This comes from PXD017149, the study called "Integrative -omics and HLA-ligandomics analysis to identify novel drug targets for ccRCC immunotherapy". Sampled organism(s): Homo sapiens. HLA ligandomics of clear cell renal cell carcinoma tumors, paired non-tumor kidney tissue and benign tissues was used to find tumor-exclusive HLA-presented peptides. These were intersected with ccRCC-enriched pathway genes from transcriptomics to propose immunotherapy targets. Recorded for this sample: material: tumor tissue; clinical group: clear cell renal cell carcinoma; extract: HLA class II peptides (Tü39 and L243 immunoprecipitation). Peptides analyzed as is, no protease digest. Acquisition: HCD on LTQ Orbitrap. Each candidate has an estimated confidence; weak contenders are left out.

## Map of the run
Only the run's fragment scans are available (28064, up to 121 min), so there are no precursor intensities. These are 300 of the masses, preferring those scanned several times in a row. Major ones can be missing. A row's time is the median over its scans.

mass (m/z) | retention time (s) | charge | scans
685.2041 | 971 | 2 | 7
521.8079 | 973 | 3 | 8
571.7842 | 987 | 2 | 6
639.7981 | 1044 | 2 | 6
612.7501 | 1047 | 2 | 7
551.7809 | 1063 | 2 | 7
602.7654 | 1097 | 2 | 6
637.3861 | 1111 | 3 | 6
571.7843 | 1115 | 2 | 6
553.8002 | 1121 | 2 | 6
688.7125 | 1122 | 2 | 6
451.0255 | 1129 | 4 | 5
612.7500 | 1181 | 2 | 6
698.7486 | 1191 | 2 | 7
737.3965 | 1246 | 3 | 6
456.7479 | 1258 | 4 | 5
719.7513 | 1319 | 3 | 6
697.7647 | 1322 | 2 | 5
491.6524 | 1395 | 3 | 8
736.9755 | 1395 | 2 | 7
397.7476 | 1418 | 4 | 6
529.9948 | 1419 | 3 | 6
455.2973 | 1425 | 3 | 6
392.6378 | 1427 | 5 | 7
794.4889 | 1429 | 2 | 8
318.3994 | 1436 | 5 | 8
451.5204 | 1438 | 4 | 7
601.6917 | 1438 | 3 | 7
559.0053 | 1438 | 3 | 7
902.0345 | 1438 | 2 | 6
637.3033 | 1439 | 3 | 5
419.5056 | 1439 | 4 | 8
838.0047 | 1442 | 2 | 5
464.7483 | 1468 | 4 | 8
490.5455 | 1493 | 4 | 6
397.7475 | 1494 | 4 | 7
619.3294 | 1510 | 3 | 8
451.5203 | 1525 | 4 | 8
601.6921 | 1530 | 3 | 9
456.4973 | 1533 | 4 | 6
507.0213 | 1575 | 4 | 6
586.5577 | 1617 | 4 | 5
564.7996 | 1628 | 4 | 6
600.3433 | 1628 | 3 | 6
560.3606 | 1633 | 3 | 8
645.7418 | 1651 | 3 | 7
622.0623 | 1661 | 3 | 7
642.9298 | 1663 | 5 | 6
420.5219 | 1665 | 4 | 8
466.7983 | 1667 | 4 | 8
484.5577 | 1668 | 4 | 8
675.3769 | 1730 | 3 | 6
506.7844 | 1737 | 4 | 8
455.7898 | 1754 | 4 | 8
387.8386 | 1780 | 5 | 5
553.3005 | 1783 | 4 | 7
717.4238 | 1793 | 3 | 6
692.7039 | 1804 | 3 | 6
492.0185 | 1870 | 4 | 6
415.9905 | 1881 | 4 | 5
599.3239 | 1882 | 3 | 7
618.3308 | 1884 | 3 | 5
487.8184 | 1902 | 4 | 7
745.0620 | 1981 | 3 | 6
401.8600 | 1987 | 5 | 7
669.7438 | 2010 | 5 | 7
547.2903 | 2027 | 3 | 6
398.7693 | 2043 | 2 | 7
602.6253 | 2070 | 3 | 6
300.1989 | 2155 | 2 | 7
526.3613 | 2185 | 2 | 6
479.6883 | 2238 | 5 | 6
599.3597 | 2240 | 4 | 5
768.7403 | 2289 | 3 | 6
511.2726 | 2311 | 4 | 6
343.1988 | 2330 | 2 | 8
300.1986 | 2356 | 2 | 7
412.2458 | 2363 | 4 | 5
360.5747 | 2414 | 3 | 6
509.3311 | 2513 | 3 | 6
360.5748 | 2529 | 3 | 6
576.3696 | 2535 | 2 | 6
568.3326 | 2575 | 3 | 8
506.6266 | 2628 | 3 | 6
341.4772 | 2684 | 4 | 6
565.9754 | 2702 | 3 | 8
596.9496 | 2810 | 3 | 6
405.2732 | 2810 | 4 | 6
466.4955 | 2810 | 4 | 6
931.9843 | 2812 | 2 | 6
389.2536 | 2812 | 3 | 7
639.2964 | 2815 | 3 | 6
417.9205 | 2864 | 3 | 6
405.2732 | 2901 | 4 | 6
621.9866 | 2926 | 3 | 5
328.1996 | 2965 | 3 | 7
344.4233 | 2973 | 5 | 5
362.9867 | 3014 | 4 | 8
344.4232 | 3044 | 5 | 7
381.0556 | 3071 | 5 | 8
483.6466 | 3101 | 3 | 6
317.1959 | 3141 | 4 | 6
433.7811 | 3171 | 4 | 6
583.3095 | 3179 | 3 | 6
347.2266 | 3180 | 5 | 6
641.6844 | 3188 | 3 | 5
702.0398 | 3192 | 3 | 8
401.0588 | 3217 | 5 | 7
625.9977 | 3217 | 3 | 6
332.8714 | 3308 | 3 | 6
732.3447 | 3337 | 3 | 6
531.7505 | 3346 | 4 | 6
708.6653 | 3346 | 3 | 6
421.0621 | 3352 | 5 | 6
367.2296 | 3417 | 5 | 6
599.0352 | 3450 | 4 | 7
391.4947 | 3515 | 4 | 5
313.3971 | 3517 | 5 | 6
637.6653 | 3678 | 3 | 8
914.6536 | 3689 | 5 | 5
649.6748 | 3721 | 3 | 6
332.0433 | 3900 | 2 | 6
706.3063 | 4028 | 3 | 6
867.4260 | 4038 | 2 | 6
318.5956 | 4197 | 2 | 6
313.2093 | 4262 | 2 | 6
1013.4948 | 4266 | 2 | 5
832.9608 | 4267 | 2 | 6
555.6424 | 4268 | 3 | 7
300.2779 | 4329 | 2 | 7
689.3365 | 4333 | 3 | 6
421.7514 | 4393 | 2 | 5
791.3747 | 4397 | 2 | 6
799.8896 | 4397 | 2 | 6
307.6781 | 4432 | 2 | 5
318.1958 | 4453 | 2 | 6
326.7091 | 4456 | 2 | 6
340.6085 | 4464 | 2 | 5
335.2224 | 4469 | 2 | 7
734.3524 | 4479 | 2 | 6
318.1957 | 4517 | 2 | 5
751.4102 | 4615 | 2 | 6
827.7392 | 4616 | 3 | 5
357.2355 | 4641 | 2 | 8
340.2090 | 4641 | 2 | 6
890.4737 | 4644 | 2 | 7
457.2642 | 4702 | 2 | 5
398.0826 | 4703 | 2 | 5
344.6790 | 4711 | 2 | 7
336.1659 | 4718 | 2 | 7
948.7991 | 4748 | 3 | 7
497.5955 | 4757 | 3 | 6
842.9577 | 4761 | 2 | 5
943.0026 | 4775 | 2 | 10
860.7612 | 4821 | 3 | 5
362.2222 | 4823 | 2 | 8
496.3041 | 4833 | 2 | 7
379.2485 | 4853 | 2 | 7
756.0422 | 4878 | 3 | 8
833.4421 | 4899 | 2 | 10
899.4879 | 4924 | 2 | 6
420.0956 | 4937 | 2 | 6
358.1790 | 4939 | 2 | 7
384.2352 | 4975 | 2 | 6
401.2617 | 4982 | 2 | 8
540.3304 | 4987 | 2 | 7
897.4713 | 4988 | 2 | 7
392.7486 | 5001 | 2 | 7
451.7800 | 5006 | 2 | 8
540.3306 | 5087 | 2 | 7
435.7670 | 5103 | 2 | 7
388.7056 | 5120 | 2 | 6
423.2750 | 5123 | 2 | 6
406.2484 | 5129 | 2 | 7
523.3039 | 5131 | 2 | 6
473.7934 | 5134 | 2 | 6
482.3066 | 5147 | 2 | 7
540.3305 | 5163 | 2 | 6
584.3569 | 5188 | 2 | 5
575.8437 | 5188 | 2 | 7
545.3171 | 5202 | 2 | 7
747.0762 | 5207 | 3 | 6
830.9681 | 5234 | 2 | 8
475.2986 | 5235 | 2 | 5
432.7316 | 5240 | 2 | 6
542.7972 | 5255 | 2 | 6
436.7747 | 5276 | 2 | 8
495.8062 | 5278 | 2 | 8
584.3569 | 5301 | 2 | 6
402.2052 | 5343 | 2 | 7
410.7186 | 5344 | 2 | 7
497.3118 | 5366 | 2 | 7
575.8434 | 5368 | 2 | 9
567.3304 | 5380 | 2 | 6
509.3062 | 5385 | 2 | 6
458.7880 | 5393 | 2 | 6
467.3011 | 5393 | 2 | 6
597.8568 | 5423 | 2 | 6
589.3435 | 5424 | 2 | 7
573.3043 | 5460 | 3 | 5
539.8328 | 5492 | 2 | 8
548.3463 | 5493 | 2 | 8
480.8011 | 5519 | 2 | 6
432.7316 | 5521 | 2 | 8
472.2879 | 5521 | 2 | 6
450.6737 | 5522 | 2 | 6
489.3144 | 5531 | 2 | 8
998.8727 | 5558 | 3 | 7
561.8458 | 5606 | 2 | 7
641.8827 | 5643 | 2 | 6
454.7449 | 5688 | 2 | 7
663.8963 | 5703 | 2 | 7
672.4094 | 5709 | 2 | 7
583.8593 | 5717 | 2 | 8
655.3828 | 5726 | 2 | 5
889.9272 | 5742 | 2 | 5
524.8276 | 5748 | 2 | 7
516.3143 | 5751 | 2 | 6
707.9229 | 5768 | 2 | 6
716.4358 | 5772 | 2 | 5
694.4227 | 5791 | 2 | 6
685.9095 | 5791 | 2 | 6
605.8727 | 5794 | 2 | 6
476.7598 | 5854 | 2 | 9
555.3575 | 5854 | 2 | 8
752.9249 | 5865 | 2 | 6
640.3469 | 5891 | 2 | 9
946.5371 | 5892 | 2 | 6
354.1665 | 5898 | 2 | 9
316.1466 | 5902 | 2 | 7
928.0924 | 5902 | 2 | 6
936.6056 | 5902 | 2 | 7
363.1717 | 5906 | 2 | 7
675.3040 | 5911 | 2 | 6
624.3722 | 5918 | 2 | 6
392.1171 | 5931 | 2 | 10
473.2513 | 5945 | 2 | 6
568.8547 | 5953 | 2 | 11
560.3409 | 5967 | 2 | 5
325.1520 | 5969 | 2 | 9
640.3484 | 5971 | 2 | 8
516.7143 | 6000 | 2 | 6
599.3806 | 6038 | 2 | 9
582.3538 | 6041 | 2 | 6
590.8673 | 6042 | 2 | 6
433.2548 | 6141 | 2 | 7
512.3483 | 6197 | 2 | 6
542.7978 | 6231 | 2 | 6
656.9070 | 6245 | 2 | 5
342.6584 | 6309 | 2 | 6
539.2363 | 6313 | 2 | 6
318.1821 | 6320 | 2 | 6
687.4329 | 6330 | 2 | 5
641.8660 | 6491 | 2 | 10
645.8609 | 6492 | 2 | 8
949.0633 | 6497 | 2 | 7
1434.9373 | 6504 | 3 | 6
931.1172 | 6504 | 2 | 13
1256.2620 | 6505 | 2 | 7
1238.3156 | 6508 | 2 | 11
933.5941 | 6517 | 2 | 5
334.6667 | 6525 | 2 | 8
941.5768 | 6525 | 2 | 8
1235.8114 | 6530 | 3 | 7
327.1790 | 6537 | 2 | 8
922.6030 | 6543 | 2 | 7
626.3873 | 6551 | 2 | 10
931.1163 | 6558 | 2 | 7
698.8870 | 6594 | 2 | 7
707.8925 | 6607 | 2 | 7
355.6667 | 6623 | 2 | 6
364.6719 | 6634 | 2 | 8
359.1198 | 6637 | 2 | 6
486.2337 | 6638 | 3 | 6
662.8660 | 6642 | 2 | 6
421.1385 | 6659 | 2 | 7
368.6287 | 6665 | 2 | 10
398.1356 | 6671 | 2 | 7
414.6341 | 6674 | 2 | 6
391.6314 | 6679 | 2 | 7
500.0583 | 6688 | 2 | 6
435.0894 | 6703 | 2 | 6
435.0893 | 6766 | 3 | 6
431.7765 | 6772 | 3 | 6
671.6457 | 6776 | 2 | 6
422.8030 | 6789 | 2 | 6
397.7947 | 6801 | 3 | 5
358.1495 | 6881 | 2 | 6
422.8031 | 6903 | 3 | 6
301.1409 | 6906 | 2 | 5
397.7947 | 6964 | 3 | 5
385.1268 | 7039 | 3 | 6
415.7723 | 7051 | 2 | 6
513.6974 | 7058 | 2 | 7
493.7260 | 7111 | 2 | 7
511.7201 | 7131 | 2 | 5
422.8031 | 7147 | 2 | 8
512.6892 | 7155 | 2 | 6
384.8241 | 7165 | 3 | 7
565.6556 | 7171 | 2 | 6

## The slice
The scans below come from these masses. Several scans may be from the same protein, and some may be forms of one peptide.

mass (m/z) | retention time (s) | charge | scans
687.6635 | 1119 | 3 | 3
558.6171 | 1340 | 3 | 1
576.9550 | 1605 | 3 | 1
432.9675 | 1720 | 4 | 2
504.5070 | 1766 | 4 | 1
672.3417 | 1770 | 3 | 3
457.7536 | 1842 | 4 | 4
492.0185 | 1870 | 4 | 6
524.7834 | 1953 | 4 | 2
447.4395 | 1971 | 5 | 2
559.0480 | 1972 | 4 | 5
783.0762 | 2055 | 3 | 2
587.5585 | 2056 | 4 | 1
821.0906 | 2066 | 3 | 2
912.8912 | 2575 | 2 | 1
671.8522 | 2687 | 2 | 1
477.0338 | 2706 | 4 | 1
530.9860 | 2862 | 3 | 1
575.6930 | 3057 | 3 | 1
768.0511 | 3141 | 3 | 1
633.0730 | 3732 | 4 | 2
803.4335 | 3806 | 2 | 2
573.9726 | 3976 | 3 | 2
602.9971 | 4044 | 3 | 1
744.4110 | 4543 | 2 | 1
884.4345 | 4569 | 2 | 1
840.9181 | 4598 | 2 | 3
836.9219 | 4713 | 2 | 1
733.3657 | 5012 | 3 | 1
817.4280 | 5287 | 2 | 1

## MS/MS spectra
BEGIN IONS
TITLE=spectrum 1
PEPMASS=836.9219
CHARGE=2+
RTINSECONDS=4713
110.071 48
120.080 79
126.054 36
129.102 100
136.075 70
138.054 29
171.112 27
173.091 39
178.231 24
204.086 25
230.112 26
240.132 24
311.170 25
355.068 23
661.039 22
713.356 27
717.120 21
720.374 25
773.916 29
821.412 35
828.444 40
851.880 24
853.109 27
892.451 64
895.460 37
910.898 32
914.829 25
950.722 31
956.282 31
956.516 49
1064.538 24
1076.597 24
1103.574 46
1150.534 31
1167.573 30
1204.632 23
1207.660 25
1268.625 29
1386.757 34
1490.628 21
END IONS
Explained peaks:
| m/z | ion |
|---|---|
| 720.374 | y6 |
| 821.412 | y7 |
| 892.451 | y8 |
| 1167.573 | y10 |
| 1268.625 | y11 |
| 171.112 | b2 |
| 956.516 | y9-CH4SO |
| 1103.574 | y10-CH4SO |
| 1204.632 | y11-CH4SO |
| 240.132 | b3-H2O |
| 120.080 | imm(F) |
Interpretation: LGSFTFQATLLM[Oxidation]DGR
Confidence in the match: probable, 90%

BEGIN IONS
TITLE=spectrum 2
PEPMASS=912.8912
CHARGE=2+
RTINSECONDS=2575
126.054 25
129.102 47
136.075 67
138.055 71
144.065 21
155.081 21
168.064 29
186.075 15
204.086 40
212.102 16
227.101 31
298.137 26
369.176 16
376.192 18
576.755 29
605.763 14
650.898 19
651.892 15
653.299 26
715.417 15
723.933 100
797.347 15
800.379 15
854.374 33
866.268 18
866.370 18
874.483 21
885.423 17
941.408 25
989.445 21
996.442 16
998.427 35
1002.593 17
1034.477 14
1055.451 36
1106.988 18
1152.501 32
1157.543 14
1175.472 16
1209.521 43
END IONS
Explained peaks: no assignments
Interpretation: none found

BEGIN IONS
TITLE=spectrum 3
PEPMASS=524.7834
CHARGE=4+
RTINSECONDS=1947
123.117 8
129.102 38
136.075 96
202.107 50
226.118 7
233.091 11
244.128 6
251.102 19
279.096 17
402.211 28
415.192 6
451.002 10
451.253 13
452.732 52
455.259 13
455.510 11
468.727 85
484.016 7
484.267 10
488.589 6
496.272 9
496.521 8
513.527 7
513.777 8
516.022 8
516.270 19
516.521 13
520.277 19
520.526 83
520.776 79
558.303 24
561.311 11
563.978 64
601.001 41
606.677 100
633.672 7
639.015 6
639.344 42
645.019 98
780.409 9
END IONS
Explained peaks:
| m/z | ion |
|---|---|
| 415.192 | y4 |
| 488.589 | y13(3+) |
| 563.978 | y15(3+) |
| 606.677 | y16(3+) |
| 455.259 | y16(4+) |
| 645.019 | y17(3+) |
| 484.016 | y17(4+) |
| 279.096 | b2 |
| 520.277 | b4 |
| 561.311 | b14(3+) |
| 780.409 | y14-NH3(2+) |
| 251.102 | a2 |
| 520.526 | p-NH3(4+) |
| 244.128 | internal DK |
| 136.075 | imm(Y) |
| 455.510 | y16(4+) isotope |
| 484.267 | y17(4+) isotope |
| 520.776 | p-NH3(4+) isotope |
Interpretation: YDKILAHSRIRGRDQGPN
Confidence in the match: probable, 90%

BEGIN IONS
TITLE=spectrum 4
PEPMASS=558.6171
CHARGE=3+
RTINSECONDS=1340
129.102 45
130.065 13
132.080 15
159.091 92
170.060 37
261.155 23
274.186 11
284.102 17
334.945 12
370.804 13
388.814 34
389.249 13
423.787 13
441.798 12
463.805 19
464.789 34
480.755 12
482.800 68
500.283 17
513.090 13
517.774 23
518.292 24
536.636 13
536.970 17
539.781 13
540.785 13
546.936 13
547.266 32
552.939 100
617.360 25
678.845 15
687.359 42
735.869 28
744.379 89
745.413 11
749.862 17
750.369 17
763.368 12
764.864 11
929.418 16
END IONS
Explained peaks:
| m/z | ion |
|---|---|
| 261.155 | y2 |
| 389.249 | y3 |
| 518.292 | y4 |
| 617.360 | y5 |
| 745.413 | y6 |
| 687.359 | y11(2+) |
| 744.379 | y12(2+) |
| 929.418 | b7 |
| 129.102 | y1-H2O |
| 500.283 | y4-H2O |
| 678.845 | y11-NH3(2+) |
| 735.869 | y12-NH3(2+) |
| 284.102 | b2-NH3 |
| 552.939 | p-NH3(3+) |
| 159.091 | imm(W) |
Interpretation: WNQRQSEQVEKNK
Confidence in the match: confident, 99%

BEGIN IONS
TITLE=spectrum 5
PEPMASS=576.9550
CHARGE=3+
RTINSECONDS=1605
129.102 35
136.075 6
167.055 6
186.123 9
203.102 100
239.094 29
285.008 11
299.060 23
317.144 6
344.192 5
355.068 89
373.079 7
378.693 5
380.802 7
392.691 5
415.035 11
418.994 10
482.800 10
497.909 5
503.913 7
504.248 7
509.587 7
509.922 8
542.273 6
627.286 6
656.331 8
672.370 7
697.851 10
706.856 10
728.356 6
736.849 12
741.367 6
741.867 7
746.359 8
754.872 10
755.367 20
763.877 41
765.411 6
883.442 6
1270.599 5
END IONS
Explained peaks:
| m/z | ion |
|---|---|
| 203.102 | y2 |
| 317.144 | y3 |
| 736.849 | y13(2+) |
| 344.192 | b4 |
| 392.691 | b8(2+) |
| 883.442 | b9 |
| 656.331 | b12(2+) |
| 706.856 | b13(2+) |
| 763.877 | b14(2+) |
| 697.851 | b13-H2O(2+) |
| 754.872 | b14-H2O(2+) |
| 755.367 | b14-NH3(2+) |
| 186.123 | internal GK |
| 136.075 | imm(Y) |
Interpretation: AGKSVTCHVKHYTNPS
Confidence in the match: probable, 90%

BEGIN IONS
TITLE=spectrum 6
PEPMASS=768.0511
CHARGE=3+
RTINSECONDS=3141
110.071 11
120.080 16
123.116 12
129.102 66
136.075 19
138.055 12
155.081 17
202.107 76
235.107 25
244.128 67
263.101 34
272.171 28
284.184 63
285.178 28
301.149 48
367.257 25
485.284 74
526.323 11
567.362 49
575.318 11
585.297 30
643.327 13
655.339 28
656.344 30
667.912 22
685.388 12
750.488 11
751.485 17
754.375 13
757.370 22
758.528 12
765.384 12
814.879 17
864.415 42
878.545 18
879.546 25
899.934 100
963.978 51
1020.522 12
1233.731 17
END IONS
Explained peaks:
| m/z | ion |
|---|---|
| 272.171 | y2 |
| 585.297 | y5 |
| 757.370 | y14(2+) |
| 814.879 | y15(2+) |
| 864.415 | y16(2+) |
| 899.934 | y17(2+) |
| 963.978 | y18(2+) |
| 1020.522 | y19(2+) |
| 263.101 | b2 |
| 575.318 | b5 |
| 244.128 | b4-NH3(2+) |
| 235.107 | a2 |
| 120.080 | imm(F) |
Interpretation: DFLKAVDTNRASVGQDSPEPR
Confidence in the match: probable, 90%
Likely interfering peptide: IPQKIAVQPGTVGPQ/2 at m/z 766.94, with y3 301.149, y7 655.339, b7 750.488, b8 878.545

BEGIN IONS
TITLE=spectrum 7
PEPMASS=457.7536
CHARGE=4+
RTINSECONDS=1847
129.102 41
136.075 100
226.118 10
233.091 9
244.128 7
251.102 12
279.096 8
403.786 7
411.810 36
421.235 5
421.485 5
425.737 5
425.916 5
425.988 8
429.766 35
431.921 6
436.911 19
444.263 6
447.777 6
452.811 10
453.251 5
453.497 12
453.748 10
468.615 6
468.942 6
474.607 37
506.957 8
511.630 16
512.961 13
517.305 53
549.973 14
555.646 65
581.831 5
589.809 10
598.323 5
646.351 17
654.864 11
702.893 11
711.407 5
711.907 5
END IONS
Relative to scan 3, the neutral mass is about 268.12 Da lighter. Shared peaks include scan 3's b2. Shifted by that mass, divided by the ion's charge: that scan's y15(3+) to 474.607 (y12(3+) here), y16(3+) to 517.305 (y13(3+) here), y17(3+) to 555.646 (y14(3+) here).
Explained peaks:
| m/z | ion |
|---|---|
| 598.323 | y10(2+) |
| 654.864 | y11(2+) |
| 436.911 | y11(3+) |
| 711.407 | y12(2+) |
| 474.607 | y12(3+) |
| 517.305 | y13(3+) |
| 555.646 | y14(3+) |
| 279.096 | b2 |
| 421.235 | b7(2+) |
| 589.809 | y10-NH3(2+) |
| 646.351 | y11-NH3(2+) |
| 702.893 | y12-NH3(2+) |
| 251.102 | a2 |
| 453.251 | p-H2O(4+) |
| 453.497 | p-NH3(4+) |
| 244.128 | internal DK |
| 136.075 | imm(Y) |
| 453.748 | p-NH3(4+) isotope |
| 711.907 | y12(2+) isotope |
Interpretation: YDKILAHSRIRGRDQ
Confidence in the match: probable, 90%

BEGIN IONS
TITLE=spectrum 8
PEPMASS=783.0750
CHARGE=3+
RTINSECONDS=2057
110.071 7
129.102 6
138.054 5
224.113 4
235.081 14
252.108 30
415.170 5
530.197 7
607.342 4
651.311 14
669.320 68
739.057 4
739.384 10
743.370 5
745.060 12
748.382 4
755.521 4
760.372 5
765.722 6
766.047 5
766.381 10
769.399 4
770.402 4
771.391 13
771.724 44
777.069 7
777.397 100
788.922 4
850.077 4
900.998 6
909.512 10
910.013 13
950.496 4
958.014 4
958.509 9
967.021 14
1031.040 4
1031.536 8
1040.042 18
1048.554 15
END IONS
Explained peaks:
| m/z | ion |
|---|---|
| 788.922 | y14(2+) |
| 1048.554 | y18(2+) |
| 745.060 | y19(3+) |
| 252.108 | b2 |
| 415.170 | b3 |
| 530.197 | b4 |
| 909.512 | b15(2+) |
| 967.021 | b16(2+) |
| 1031.040 | b17(2+) |
| 1040.042 | y18-NH3(2+) |
| 235.081 | b2-NH3 |
| 900.998 | b15-NH3(2+) |
| 958.014 | b16-H2O(2+) |
| 958.509 | b16-NH3(2+) |
| 224.113 | a2 |
| 777.069 | p-H2O(3+) |
| 777.397 | p-NH3(3+) |
| 110.071 | imm(H) |
| 910.013 | b15(2+) isotope |
| 1031.536 | b17(2+) isotope |
Interpretation: NHYDKILAHSRIRGRDQGPN
Confidence in the match: probable, 90%

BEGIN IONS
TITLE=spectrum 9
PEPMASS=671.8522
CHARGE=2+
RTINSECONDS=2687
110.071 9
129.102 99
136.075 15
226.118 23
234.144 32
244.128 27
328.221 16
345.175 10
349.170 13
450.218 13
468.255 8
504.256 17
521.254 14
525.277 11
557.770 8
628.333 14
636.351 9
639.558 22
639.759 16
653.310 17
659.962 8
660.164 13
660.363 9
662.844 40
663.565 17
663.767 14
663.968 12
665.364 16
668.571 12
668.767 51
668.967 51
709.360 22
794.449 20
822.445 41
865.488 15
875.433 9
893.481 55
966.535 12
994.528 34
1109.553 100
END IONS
Explained peaks:
| m/z | ion |
|---|---|
| 234.144 | y2 |
| 349.170 | y3 |
| 450.218 | y4 |
| 521.254 | y5 |
| 468.255 | b4 |
| 525.277 | b5 |
| 709.360 | b7 |
| 822.445 | b8 |
| 893.481 | b9 |
| 994.528 | b10 |
| 1109.553 | b11 |
| 794.449 | a8 |
| 865.488 | a9 |
| 966.535 | a10 |
| 662.844 | p-H2O(2+) |
| 244.128 | internal DK |
| 345.175 | internal TDK |
Interpretation: [Gln->pyro-Glu]-QRSLGPSLATDKS
Confidence in the match: confident, 99%

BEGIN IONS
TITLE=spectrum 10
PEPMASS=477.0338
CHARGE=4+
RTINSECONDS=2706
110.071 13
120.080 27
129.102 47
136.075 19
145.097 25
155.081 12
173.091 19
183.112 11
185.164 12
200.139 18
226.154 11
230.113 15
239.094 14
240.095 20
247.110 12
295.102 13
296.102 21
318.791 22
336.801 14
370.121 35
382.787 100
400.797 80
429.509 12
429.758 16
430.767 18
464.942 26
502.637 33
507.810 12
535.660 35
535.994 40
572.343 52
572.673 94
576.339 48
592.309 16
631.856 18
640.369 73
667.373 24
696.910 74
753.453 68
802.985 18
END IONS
Explained peaks:
| m/z | ion |
|---|---|
| 507.810 | y9(2+) |
| 576.339 | y10(2+) |
| 640.369 | y11(2+) |
| 696.910 | y12(2+) |
| 464.942 | y12(3+) |
| 753.453 | y13(2+) |
| 502.637 | y13(3+) |
| 802.985 | y14(2+) |
| 535.660 | y14(3+) |
| 173.091 | b2 |
| 631.856 | y11-NH3(2+) |
| 155.081 | b2-H2O |
| 145.097 | a2 |
| 230.113 | internal TQ |
| 110.071 | imm(H) |
| 535.994 | y14(3+) isotope |
Interpretation: ATQVLIQHLRGLQKGRS
Confidence in the match: probable, 90%

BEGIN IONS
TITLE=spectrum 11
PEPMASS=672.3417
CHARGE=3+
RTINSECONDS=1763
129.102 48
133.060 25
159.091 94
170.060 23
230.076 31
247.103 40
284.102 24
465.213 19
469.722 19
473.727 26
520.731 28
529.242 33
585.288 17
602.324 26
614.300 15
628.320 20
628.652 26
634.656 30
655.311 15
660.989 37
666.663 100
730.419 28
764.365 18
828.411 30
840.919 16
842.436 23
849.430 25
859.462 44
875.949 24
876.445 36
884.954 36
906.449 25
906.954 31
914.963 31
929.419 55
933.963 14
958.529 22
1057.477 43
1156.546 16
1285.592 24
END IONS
Against scan 4, the neutral mass is about 341.17 Da heavier. The peaks in common include scan 4's b7. Moved by the same mass, divided by the ion's charge: scan 4's y2 to 602.324 (y5 here), y3 to 730.419 (y6 here), y4 to 859.462 (y7 here), y5 to 958.529 (y8 here), y12(2+) to 914.963 (y15(2+) here).
Explained peaks:
| m/z | ion |
|---|---|
| 133.060 | y1 |
| 247.103 | y2 |
| 602.324 | y5 |
| 730.419 | y6 |
| 859.462 | y7 |
| 958.529 | y8 |
| 914.963 | y15(2+) |
| 585.288 | b4 |
| 929.419 | b7 |
| 465.213 | b7(2+) |
| 1057.477 | b8 |
| 529.242 | b8(2+) |
| 1156.546 | b9 |
| 1285.592 | b10 |
| 764.365 | b12(2+) |
| 828.411 | b13(2+) |
| 884.954 | b14(2+) |
| 230.076 | y2-NH3 |
| 842.436 | y7-NH3 |
| 849.430 | y14-NH3(2+) |
| 906.449 | y15-NH3(2+) |
| 284.102 | b2-NH3 |
| 520.731 | b8-NH3(2+) |
| 875.949 | b14-H2O(2+) |
| 876.445 | b14-NH3(2+) |
| 666.663 | p-NH3(3+) |
| 159.091 | imm(W) |
| 906.954 | y15-NH3(2+) isotope |
Interpretation: WNQRQSEQVEKNKINN
Confidence in the match: confident, 99%

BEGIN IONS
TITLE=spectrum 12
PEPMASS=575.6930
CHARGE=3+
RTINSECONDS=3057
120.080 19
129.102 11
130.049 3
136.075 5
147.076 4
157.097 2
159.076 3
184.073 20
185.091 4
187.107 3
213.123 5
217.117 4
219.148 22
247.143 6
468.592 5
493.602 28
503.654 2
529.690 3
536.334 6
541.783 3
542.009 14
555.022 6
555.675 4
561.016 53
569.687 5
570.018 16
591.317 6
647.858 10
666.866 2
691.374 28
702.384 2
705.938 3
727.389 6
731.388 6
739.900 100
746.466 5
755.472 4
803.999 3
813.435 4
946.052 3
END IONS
Explained peaks:
| m/z | ion |
|---|---|
| 217.117 | y2 |
| 542.009 | y13(3+) |
| 705.938 | y11-NH3(2+) |
| 755.472 | y12-NH3(2+) |
| 803.999 | y13-NH3(2+) |
| 746.466 | b12-NH3(2+) |
| 569.687 | p-H2O(3+) |
| 570.018 | p-NH3(3+) |
| 120.080 | imm(F) |
Interpretation: TPVIRLRFKRLQPT
Confidence in the match: possible, 45%

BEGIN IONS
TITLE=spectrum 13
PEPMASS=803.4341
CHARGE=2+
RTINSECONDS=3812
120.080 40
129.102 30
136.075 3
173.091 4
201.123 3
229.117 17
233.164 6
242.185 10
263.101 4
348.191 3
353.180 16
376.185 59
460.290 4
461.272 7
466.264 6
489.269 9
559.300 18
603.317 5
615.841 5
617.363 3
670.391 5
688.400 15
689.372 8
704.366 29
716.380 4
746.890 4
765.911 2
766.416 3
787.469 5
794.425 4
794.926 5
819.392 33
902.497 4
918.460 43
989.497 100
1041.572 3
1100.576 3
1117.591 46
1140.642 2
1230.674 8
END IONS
Explained peaks:
| m/z | ion |
|---|---|
| 603.317 | y6 |
| 704.366 | y7 |
| 819.392 | y8 |
| 918.460 | y9 |
| 989.497 | y10 |
| 1230.674 | y12 |
| 615.841 | y12(2+) |
| 689.372 | y13(2+) |
| 746.890 | y14(2+) |
| 229.117 | b2 |
| 376.185 | b3 |
| 489.269 | b4 |
| 617.363 | b5 |
| 688.400 | b6 |
| 787.469 | b7 |
| 902.497 | b8 |
| 1117.591 | b10 |
| 559.300 | b10(2+) |
| 716.380 | b13(2+) |
| 765.911 | b14(2+) |
| 670.391 | b6-H2O |
| 201.123 | a2 |
| 348.191 | a3 |
| 461.272 | a4 |
| 794.425 | p-H2O(2+) |
| 242.185 | internal LK |
| 263.101 | internal DF |
| 460.290 | internal FLKA |
| 120.080 | imm(F) |
| 766.416 | b14(2+) isotope |
| 794.926 | p-H2O(2+) isotope |
Interpretation: LDFLKAVDTNRASVG
Confidence in the match: confident, 99%

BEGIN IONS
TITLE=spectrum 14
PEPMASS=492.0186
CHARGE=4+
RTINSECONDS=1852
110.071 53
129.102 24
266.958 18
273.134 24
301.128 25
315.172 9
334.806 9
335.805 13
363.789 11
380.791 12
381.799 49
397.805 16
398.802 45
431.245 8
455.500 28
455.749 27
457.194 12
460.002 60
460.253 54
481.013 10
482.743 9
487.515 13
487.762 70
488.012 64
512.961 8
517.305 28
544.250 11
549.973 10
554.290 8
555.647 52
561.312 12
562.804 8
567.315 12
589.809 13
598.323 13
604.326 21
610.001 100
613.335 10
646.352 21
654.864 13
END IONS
Compared with scan 7, the neutral mass is about 137.06 Da heavier. Shared peaks include that scan's y10(2+), y11(2+), y13(3+) and y14(3+).
Explained peaks:
| m/z | ion |
|---|---|
| 562.804 | y9(2+) |
| 598.323 | y10(2+) |
| 654.864 | y11(2+) |
| 517.305 | y13(3+) |
| 555.647 | y14(3+) |
| 610.001 | y15(3+) |
| 301.128 | b2 |
| 544.250 | b4 |
| 554.290 | y9-NH3(2+) |
| 589.809 | y10-NH3(2+) |
| 646.352 | y11-NH3(2+) |
| 273.134 | a2 |
| 487.515 | p-H2O(4+) |
| 487.762 | p-NH3(4+) |
| 110.071 | imm(H) |
| 488.012 | p-NH3(4+) isotope |
Interpretation: HYDKILAHSRIRGRDQ
Confidence in the match: probable, 90%

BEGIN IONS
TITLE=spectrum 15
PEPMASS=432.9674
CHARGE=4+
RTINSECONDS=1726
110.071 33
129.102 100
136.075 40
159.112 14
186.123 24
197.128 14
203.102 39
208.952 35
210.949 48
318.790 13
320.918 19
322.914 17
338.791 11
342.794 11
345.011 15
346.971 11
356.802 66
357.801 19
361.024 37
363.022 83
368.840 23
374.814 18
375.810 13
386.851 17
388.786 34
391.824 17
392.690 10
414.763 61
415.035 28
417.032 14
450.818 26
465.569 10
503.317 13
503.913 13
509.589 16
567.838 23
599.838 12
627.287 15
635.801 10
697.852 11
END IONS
Explained peaks:
| m/z | ion |
|---|---|
| 203.102 | y2 |
| 392.690 | b8(2+) |
| 509.589 | b14(3+) |
| 697.852 | b13-H2O(2+) |
| 110.071 | imm(H) |
| 136.075 | imm(Y) |
Interpretation: AGKSVTCHVKHYTNPS
Confidence in the match: possible, 60%

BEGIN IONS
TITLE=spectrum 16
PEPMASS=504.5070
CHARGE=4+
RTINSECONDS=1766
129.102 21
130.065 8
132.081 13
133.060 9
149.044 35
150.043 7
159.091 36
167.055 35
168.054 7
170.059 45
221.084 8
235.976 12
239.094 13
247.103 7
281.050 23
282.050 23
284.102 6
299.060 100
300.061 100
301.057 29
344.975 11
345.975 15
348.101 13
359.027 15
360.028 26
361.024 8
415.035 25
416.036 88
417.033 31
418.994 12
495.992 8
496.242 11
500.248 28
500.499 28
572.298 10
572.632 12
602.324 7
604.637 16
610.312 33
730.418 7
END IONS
Same neutral mass as scan 11, at another charge and at about the same time. Recurring here: scan 11's y1, y2, y5 and y6.
Explained peaks:
| m/z | ion |
|---|---|
| 133.060 | y1 |
| 247.103 | y2 |
| 602.324 | y5 |
| 730.418 | y6 |
| 572.298 | y14(3+) |
| 610.312 | y15(3+) |
| 284.102 | b2-NH3 |
| 500.248 | p-NH3(4+) |
| 159.091 | imm(W) |
| 500.499 | p-NH3(4+) isotope |
| 572.632 | y14(3+) isotope |
Interpretation: WNQRQSEQVEKNKINN
Confidence in the match: probable, 90%

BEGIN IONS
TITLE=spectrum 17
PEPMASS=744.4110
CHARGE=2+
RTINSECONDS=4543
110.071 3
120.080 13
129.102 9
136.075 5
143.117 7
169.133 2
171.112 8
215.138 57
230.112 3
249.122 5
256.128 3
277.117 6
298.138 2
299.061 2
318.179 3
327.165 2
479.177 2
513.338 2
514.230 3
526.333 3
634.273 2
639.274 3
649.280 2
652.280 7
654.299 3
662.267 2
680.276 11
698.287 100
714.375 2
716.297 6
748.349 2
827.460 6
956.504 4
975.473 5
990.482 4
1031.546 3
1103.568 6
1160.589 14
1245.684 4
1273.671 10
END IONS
Explained peaks:
| m/z | ion |
|---|---|
| 215.138 | y2 |
| 513.338 | y5 |
| 171.112 | b2 |
| 318.179 | b3 |
| 649.280 | b6 |
| 748.349 | b7 |
| 975.473 | b9 |
| 1103.568 | b10 |
| 1160.589 | b11 |
| 1273.671 | b12 |
| 143.117 | a2 |
| 1245.684 | a12 |
| 479.177 | internal FESD |
| 120.080 | imm(F) |
Interpretation: AVFESDVNLKGIPV
Confidence in the match: confident, 99%

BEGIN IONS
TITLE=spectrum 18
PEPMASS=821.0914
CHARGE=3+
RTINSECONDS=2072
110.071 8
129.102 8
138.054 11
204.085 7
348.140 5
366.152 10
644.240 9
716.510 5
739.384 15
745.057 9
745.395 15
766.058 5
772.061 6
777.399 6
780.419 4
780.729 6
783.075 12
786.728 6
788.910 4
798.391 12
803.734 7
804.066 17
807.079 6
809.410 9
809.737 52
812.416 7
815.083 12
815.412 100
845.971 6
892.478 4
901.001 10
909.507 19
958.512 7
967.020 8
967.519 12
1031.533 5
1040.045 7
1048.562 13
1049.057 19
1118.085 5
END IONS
Against scan 8, this peptide measures about 114.05 Da heavier. Recurring here: scan 8's y14(2+), y18(2+) and y19(3+). Shifted by that mass: that scan's b2 to 366.152 (b3 here), b4 to 644.240 (b5 here).
Explained peaks:
| m/z | ion |
|---|---|
| 788.910 | y14(2+) |
| 909.507 | y16(2+) |
| 967.020 | y17(2+) |
| 1048.562 | y18(2+) |
| 745.057 | y19(3+) |
| 783.075 | y20(3+) |
| 366.152 | b3 |
| 644.240 | b5 |
| 780.419 | y14-NH3(2+) |
| 901.001 | y16-NH3(2+) |
| 958.512 | y17-NH3(2+) |
| 1040.045 | y18-NH3(2+) |
| 348.140 | b3-H2O |
| 815.083 | p-H2O(3+) |
| 815.412 | p-NH3(3+) |
| 110.071 | imm(H) |
| 745.395 | y19(3+) isotope |
| 967.519 | y17(2+) isotope |
| 1049.057 | y18(2+) isotope |
Interpretation: NNHYDKILAHSRIRGRDQGPN
Confidence in the match: possible, 60%

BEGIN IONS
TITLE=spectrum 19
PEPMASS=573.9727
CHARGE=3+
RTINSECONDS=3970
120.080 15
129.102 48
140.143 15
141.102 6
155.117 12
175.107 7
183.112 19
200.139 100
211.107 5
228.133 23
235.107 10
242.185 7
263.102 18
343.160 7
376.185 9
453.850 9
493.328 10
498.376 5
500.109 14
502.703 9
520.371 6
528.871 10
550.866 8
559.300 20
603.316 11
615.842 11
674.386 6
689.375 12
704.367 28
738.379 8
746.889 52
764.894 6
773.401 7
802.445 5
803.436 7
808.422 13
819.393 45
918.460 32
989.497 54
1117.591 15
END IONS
Relative to scan 13, this peptide measures about 114.04 Da heavier. Shared peaks include that scan's y7, y8, y9, y10, y12(2+), y13(2+) and y14(2+). Shifted by that mass, divided by the ion's charge: scan 13's b2 to 343.160 (b3 here), b4 to 603.316 (b5 here), b6 to 802.445 (b7 here), b13(2+) to 773.401 (b14(2+) here).
Explained peaks:
| m/z | ion |
|---|---|
| 175.107 | y2 |
| 704.367 | y7 |
| 819.393 | y8 |
| 918.460 | y9 |
| 989.497 | y10 |
| 615.842 | y12(2+) |
| 689.375 | y13(2+) |
| 746.889 | y14(2+) |
| 803.436 | y15(2+) |
| 228.133 | b2 |
| 343.160 | b3 |
| 603.316 | b5 |
| 802.445 | b7 |
| 1117.591 | b10 |
| 559.300 | b10(2+) |
| 773.401 | b14(2+) |
| 738.379 | y14-NH3(2+) |
| 211.107 | b2-NH3 |
| 764.894 | b14-NH3(2+) |
| 200.139 | a2 |
| 235.107 | internal DF-CO |
| 242.185 | internal LK |
| 263.102 | internal DF |
| 376.185 | internal LDF |
| 120.080 | imm(F) |
Interpretation: NLDFLKAVDTNRASVG
Confidence in the match: confident, 99%

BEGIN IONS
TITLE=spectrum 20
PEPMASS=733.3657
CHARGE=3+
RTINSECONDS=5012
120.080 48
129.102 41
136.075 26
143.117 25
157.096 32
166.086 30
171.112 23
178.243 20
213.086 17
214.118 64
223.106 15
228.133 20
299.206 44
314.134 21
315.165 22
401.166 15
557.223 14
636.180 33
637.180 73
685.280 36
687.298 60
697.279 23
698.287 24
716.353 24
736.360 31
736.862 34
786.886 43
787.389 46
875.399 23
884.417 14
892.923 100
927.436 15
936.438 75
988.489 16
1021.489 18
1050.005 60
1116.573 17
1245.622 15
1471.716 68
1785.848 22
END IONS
Explained peaks:
| m/z | ion |
|---|---|
| 166.086 | y1 |
| 223.106 | y2 |
| 875.399 | y7 |
| 988.489 | y8 |
| 1116.573 | y9 |
| 1245.622 | y10 |
| 1471.716 | y12 |
| 736.360 | y12(2+) |
| 786.886 | y13(2+) |
| 892.923 | y15(2+) |
| 936.438 | y16(2+) |
| 1021.489 | y18(2+) |
| 1050.005 | y19(2+) |
| 157.096 | b2 |
| 214.118 | b3 |
| 884.417 | y15-NH3(2+) |
| 927.436 | y16-H2O(2+) |
| 129.102 | a2 |
| 143.117 | internal GL-CO |
| 171.112 | internal GL |
| 213.086 | internal PD |
| 228.133 | internal GGL |
| 314.134 | internal PDT |
| 315.165 | internal GGLS |
| 401.166 | internal SPDT |
| 120.080 | imm(F) |
| 136.075 | imm(Y) |
| 736.862 | y12(2+) isotope |
| 787.389 | y13(2+) isotope |
Interpretation: VGGLSPDTPEEKIREYFGGF
Confidence in the match: confident, 99%

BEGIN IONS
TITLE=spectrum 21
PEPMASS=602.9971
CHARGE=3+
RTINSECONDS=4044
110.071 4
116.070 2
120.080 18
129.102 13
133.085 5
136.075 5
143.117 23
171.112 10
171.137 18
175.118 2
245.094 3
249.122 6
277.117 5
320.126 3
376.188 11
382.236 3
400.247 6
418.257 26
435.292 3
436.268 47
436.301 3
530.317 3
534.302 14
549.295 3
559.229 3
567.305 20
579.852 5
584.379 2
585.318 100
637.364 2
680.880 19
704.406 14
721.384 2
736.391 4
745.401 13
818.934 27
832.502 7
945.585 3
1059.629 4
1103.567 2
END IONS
Against scan 17, this peptide measures about 319.16 Da heavier. Recurring here: that scan's b2 and b10. Shifted by that mass: that scan's y2 to 534.302 (y4 here), y5 to 832.502 (y7 here).
Explained peaks:
| m/z | ion |
|---|---|
| 175.118 | y1 |
| 534.302 | y4 |
| 704.406 | y6 |
| 832.502 | y7 |
| 945.585 | y8 |
| 1059.629 | y9 |
| 530.317 | y9(2+) |
| 579.852 | y10(2+) |
| 637.364 | y11(2+) |
| 680.880 | y12(2+) |
| 745.401 | y13(2+) |
| 818.934 | y14(2+) |
| 171.112 | b2 |
| 1103.567 | b10 |
| 736.391 | y13-H2O(2+) |
| 143.117 | a2 |
| 376.188 | internal VFE |
| 120.080 | imm(F) |
| 136.075 | imm(Y) |
Interpretation: AVFESDVNLKGIPVYR
Confidence in the match: confident, 99%

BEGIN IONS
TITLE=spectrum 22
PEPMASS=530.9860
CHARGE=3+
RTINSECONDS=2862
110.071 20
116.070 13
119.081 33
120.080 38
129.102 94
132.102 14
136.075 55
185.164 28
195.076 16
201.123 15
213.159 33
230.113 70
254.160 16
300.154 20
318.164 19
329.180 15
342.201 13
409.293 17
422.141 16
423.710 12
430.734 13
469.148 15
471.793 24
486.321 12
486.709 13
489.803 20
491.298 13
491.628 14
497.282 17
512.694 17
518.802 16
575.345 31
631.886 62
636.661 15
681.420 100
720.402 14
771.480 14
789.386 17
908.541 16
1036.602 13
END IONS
Explained peaks:
| m/z | ion |
|---|---|
| 771.480 | y7 |
| 908.541 | y8 |
| 1036.602 | y9 |
| 518.802 | y9(2+) |
| 575.345 | y10(2+) |
| 631.886 | y11(2+) |
| 681.420 | y12(2+) |
| 230.113 | b2 |
| 329.180 | b3 |
| 110.071 | imm(H) |
Interpretation: TQVLIQHLRGLQKG
Confidence in the match: probable, 90%

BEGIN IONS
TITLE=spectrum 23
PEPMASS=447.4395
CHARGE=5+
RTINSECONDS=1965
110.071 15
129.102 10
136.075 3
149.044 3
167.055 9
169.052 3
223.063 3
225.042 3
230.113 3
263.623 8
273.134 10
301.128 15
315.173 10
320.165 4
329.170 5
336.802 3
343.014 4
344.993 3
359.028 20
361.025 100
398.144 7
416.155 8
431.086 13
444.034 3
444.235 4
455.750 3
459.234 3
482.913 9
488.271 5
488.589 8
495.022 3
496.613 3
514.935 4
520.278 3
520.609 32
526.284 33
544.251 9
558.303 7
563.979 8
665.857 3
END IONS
Compared with scan 3, this peptide measures about 137.06 Da heavier. Recurring here: scan 3's y13(3+) and y15(3+). Shifted by that mass: that scan's b2 to 416.155 (b3 here).
Explained peaks:
| m/z | ion |
|---|---|
| 230.113 | y2 |
| 488.589 | y13(3+) |
| 526.284 | y14(3+) |
| 563.979 | y15(3+) |
| 301.128 | b2 |
| 416.155 | b3 |
| 544.251 | b4 |
| 329.170 | b5(2+) |
| 398.144 | b3-H2O |
| 263.623 | b4-H2O(2+) |
| 320.165 | b5-H2O(2+) |
| 273.134 | a2 |
| 444.034 | p-NH3(5+) |
| 520.278 | internal YDKI |
| 110.071 | imm(H) |
| 136.075 | imm(Y) |
| 444.235 | p-NH3(5+) isotope |
Interpretation: HYDKILAHSRIRGRDQGPN
Confidence in the match: probable, 90%

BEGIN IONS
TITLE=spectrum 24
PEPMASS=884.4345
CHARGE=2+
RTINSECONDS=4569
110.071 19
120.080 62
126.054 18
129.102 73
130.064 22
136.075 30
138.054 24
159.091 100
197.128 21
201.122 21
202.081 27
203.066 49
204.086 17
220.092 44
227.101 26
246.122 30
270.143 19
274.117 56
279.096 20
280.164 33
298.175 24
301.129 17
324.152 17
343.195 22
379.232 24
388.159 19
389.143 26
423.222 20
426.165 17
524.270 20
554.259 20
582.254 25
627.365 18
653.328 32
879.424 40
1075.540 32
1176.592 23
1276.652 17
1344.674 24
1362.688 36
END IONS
Explained peaks:
| m/z | ion |
|---|---|
| 220.092 | y2 |
| 343.195 | b3 |
| 653.328 | b5 |
| 879.424 | b7 |
| 1075.540 | b9 |
| 1176.592 | b10 |
| 1362.688 | b12 |
| 202.081 | y2-H2O |
| 203.066 | y2-NH3 |
| 388.159 | y3-H2O |
| 389.143 | y3-NH3 |
| 1344.674 | b12-H2O |
| 197.128 | internal PV |
| 201.122 | internal VT |
| 227.101 | internal PE |
| 246.122 | internal SW-CO |
| 274.117 | internal SW |
| 279.096 | internal DY |
| 280.164 | internal PVT-H2O |
| 298.175 | internal PVT |
| 301.129 | internal WN |
| 324.152 | internal PEP |
| 423.222 | internal PEPV |
| 426.165 | internal DYF |
| 524.270 | internal PEPVT |
| 554.259 | internal KDYF |
| 120.080 | imm(F) |
| 136.075 | imm(Y) |
| 159.091 | imm(W) |
Interpretation: VKDYFPEPVTVSWNS
Confidence in the match: confident, 99%

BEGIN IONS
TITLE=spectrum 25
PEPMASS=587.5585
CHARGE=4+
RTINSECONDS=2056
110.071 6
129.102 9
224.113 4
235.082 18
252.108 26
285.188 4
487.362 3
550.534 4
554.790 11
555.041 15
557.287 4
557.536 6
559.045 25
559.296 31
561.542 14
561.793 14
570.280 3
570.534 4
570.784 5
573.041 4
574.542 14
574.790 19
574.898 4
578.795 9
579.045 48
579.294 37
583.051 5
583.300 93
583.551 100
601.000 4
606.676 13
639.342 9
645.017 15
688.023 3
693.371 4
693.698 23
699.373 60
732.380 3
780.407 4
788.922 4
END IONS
Explained peaks:
| m/z | ion |
|---|---|
| 732.380 | y13(2+) |
| 788.922 | y14(2+) |
| 699.373 | y18(3+) |
| 559.045 | y19(4+) |
| 252.108 | b2 |
| 606.676 | b15(3+) |
| 645.017 | b16(3+) |
| 780.407 | y14-NH3(2+) |
| 235.082 | b2-NH3 |
| 224.113 | a2 |
| 583.051 | p-H2O(4+) |
| 583.300 | p-NH3(4+) |
| 110.071 | imm(H) |
| 559.296 | y19(4+) isotope |
| 583.551 | p-NH3(4+) isotope |
Interpretation: NHYDKILAHSRIRGRDQGPN
Confidence in the match: probable, 90%

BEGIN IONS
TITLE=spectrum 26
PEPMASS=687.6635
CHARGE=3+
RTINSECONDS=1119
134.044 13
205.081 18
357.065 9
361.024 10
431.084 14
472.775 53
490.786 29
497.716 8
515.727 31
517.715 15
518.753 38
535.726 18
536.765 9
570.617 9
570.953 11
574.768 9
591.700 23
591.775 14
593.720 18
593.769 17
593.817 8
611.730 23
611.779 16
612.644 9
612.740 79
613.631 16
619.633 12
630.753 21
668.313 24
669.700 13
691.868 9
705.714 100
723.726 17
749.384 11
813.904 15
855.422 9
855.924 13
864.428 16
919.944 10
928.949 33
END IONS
Explained peaks:
| m/z | ion |
|---|---|
| 134.044 | y1 |
| 205.081 | y2 |
| 691.868 | b12(2+) |
| 749.384 | b13(2+) |
| 813.904 | b14(2+) |
| 864.428 | b15(2+) |
| 928.949 | b16(2+) |
| 855.422 | b15-H2O(2+) |
| 919.944 | b16-H2O(2+) |
| 855.924 | b15-H2O(2+) isotope |
Interpretation: EVRKNKESKDPADETEAD
Confidence in the match: probable, 90%

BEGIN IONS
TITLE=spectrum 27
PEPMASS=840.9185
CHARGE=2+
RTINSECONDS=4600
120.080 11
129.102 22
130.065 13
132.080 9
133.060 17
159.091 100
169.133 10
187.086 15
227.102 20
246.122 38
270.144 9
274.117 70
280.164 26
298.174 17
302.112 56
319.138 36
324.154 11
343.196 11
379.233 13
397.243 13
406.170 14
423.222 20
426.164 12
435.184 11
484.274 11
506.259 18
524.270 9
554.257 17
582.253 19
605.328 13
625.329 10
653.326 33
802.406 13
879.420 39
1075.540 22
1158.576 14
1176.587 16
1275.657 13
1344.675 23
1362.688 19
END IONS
Relative to scan 24, this peptide measures about 87.03 Da lighter. The peaks in common include that scan's b3, b5, b7, b9, b10 and b12. Shifted by that mass: that scan's y2 to 133.060 (y1 here).
Explained peaks:
| m/z | ion |
|---|---|
| 133.060 | y1 |
| 319.138 | y2 |
| 406.170 | y3 |
| 802.406 | y7 |
| 343.196 | b3 |
| 506.259 | b4 |
| 653.326 | b5 |
| 879.420 | b7 |
| 1075.540 | b9 |
| 1176.587 | b10 |
| 1275.657 | b11 |
| 1362.688 | b12 |
| 302.112 | y2-NH3 |
| 1158.576 | b10-H2O |
| 1344.675 | b12-H2O |
| 625.329 | a5 |
| 227.102 | internal PE |
| 246.122 | internal SW-CO |
| 274.117 | internal SW |
| 280.164 | internal PVT-H2O |
| 298.174 | internal PVT |
| 324.154 | internal PEP |
| 397.243 | internal PVTV |
| 423.222 | internal PEPV |
| 426.164 | internal DYF |
| 484.274 | internal PVTVS |
| 524.270 | internal PEPVT |
| 554.257 | internal KDYF |
| 120.080 | imm(F) |
| 159.091 | imm(W) |
Interpretation: VKDYFPEPVTVSWN
Confidence in the match: confident, 99%

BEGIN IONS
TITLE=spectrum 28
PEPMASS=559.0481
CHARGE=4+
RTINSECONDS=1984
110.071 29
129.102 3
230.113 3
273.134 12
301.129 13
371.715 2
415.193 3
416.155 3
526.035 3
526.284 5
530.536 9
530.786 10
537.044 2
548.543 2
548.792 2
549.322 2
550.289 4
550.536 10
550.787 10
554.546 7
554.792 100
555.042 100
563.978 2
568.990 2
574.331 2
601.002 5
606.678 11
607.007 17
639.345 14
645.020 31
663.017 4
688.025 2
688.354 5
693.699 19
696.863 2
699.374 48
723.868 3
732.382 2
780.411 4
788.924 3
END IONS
Same neutral mass as scan 23, in a different charge state and at about the same time. Recurring here: scan 23's b2, b3, y2, y14(3+) and y15(3+).
Explained peaks:
| m/z | ion |
|---|---|
| 230.113 | y2 |
| 415.193 | y4 |
| 696.863 | y12(2+) |
| 732.382 | y13(2+) |
| 788.924 | y14(2+) |
| 526.284 | y14(3+) |
| 563.978 | y15(3+) |
| 606.678 | y16(3+) |
| 645.020 | y17(3+) |
| 699.374 | y18(3+) |
| 301.129 | b2 |
| 416.155 | b3 |
| 688.354 | y12-NH3(2+) |
| 723.868 | y13-NH3(2+) |
| 780.411 | y14-NH3(2+) |
| 273.134 | a2 |
| 554.546 | p-H2O(4+) |
| 554.792 | p-NH3(4+) |
| 110.071 | imm(H) |
| 555.042 | p-NH3(4+) isotope |
| 607.007 | y16(3+) isotope |
Interpretation: HYDKILAHSRIRGRDQGPN
Confidence in the match: confident, 99%

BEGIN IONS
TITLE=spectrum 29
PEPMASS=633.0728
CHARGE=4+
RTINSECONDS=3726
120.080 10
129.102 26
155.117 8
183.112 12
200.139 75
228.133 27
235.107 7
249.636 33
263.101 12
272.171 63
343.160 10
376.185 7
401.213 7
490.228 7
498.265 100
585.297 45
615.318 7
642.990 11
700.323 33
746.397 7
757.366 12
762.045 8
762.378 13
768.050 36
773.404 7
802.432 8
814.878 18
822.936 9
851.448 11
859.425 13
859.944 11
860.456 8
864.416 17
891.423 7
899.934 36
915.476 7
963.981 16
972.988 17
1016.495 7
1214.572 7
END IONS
Against scan 6, this peptide measures about 227.13 Da heavier. Shared peaks include that scan's y2, y5, y14(2+), y15(2+), y16(2+), y17(2+) and y18(2+). Moved by the same mass: that scan's b2 to 490.228 (b4 here).
Explained peaks:
| m/z | ion |
|---|---|
| 272.171 | y2 |
| 401.213 | y3 |
| 498.265 | y4 |
| 249.636 | y4(2+) |
| 585.297 | y5 |
| 700.323 | y6 |
| 757.366 | y14(2+) |
| 814.878 | y15(2+) |
| 864.416 | y16(2+) |
| 899.934 | y17(2+) |
| 963.981 | y18(2+) |
| 642.990 | y18(3+) |
| 768.050 | y21(3+) |
| 228.133 | b2 |
| 343.160 | b3 |
| 490.228 | b4 |
| 773.404 | b14(2+) |
| 822.936 | b15(2+) |
| 851.448 | b16(2+) |
| 915.476 | b17(2+) |
| 972.988 | b18(2+) |
| 1016.495 | b19(2+) |
| 891.423 | y17-NH3(2+) |
| 200.139 | a2 |
| 235.107 | internal DF-CO |
| 263.101 | internal DF |
| 376.185 | internal LDF |
| 120.080 | imm(F) |
Interpretation: NLDFLKAVDTNRASVGQDSPEPR
Confidence in the match: confident, 99%

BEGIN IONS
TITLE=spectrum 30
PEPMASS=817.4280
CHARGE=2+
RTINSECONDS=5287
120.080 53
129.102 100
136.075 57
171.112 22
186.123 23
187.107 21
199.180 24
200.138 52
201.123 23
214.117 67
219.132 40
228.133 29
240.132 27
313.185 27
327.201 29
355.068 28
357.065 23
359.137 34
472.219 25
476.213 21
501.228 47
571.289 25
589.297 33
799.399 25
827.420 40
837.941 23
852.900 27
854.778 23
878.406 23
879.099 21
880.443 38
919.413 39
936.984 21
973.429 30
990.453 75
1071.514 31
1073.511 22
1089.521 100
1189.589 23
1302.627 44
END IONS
Explained peaks:
| m/z | ion |
|---|---|
| 219.132 | y2 |
| 187.107 | b2 |
| 476.213 | b5 |
| 589.297 | b6 |
| 919.413 | b9 |
| 990.453 | b10 |
| 1089.521 | b11 |
| 1302.627 | b13 |
| 201.123 | y2-H2O |
| 240.132 | b3-H2O |
| 571.289 | b6-H2O |
| 973.429 | b10-NH3 |
| 1071.514 | b11-H2O |
| 313.185 | internal VVN |
| 327.201 | internal VNI |
Interpretation: VSASMISNEAVVNILS
Confidence in the match: confident, 99%

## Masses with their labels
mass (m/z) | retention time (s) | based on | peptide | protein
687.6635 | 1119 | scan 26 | EVRKNKESKDPADETEAD | STMN1
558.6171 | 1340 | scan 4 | WNQRQSEQVEKNK | CLTB
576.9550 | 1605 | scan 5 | AGKSVTCHVKHYTNPS | IGHA1
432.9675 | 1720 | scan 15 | AGKSVTCHVKHYTNPS (uncertain) | IGHA1, if the peptide is right
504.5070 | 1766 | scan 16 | WNQRQSEQVEKNKINN | CLTB
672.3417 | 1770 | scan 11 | WNQRQSEQVEKNKINN | CLTB
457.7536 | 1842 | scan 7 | YDKILAHSRIRGRDQ | POSTN
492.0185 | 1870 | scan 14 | HYDKILAHSRIRGRDQ | POSTN
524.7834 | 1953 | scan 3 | YDKILAHSRIRGRDQGPN | POSTN
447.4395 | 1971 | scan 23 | HYDKILAHSRIRGRDQGPN | POSTN
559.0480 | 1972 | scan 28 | HYDKILAHSRIRGRDQGPN | POSTN
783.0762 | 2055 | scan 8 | NHYDKILAHSRIRGRDQGPN | POSTN
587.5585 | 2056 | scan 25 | NHYDKILAHSRIRGRDQGPN | POSTN
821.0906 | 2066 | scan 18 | NNHYDKILAHSRIRGRDQGPN (uncertain) | POSTN, if the peptide is right
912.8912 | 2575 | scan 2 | no label | -
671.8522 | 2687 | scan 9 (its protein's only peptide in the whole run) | [Gln->pyro-Glu]-QRSLGPSLATDKS | TMX1 (rests on one peptide)
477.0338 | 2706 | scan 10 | ATQVLIQHLRGLQKGRS | APOF
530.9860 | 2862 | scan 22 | TQVLIQHLRGLQKG | APOF
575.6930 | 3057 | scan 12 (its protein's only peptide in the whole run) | TPVIRLRFKRLQPT (only a guess) | GAS6, if the peptide is right (rests on one peptide)
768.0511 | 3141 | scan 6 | DFLKAVDTNRASVGQDSPEPR | PLXDC2
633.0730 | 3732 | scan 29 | NLDFLKAVDTNRASVGQDSPEPR | PLXDC2
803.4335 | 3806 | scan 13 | LDFLKAVDTNRASVG | PLXDC2
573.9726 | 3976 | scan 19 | NLDFLKAVDTNRASVG | PLXDC2
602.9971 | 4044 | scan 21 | AVFESDVNLKGIPVYR | CD36
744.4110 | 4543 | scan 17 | AVFESDVNLKGIPV | CD36
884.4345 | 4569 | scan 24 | VKDYFPEPVTVSWNS | Immunoglobulin gamma-1 heavy chain (P0DOX5) (or a close relative)
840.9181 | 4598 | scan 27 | VKDYFPEPVTVSWN | Immunoglobulin gamma-1 heavy chain (P0DOX5) (or a close relative)
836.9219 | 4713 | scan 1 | LGSFTFQATLLM[Oxidation]DGR | PLXDC2
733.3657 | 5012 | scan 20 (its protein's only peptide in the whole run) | VGGLSPDTPEEKIREYFGGF | HNRNPD (rests on one peptide)
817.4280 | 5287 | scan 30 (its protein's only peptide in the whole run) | VSASMISNEAVVNILS | ENG (rests on one peptide)

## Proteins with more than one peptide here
- Scans 1, 6, 13, 19 and 29: 5 peptides of Plexin domain-containing protein 2 (PLXDC2, Q6UX71). These scans cover residues 68-90 and 240-254 of its 529 residues.
- Scans 3, 7, 8, 14, 23, 25 and 28: 5 peptides of Periostin (POSTN, Q15063). These scans cover residues 23-42 of its 836 residues. Scan 18 may belong here too.
- Scans 4, 11 and 16: 2 peptides of Clathrin light chain B (CLTB, P09497). These scans cover residues 139-154 of its 229 residues.
- Scans 10 and 22: 2 peptides of Apolipoprotein F (APOF, Q13790). These scans cover residues 119-135 of its 326 residues.
- Scans 17 and 21: 2 peptides of Platelet glycoprotein 4 (CD36, P16671). These scans cover residues 277-292 of its 472 residues.
- Scans 24 and 27: 2 peptides of Immunoglobulin gamma-1 heavy chain (P0DOX5). These scans cover residues 148-162 of its 449 residues. Each could also come from a close relative.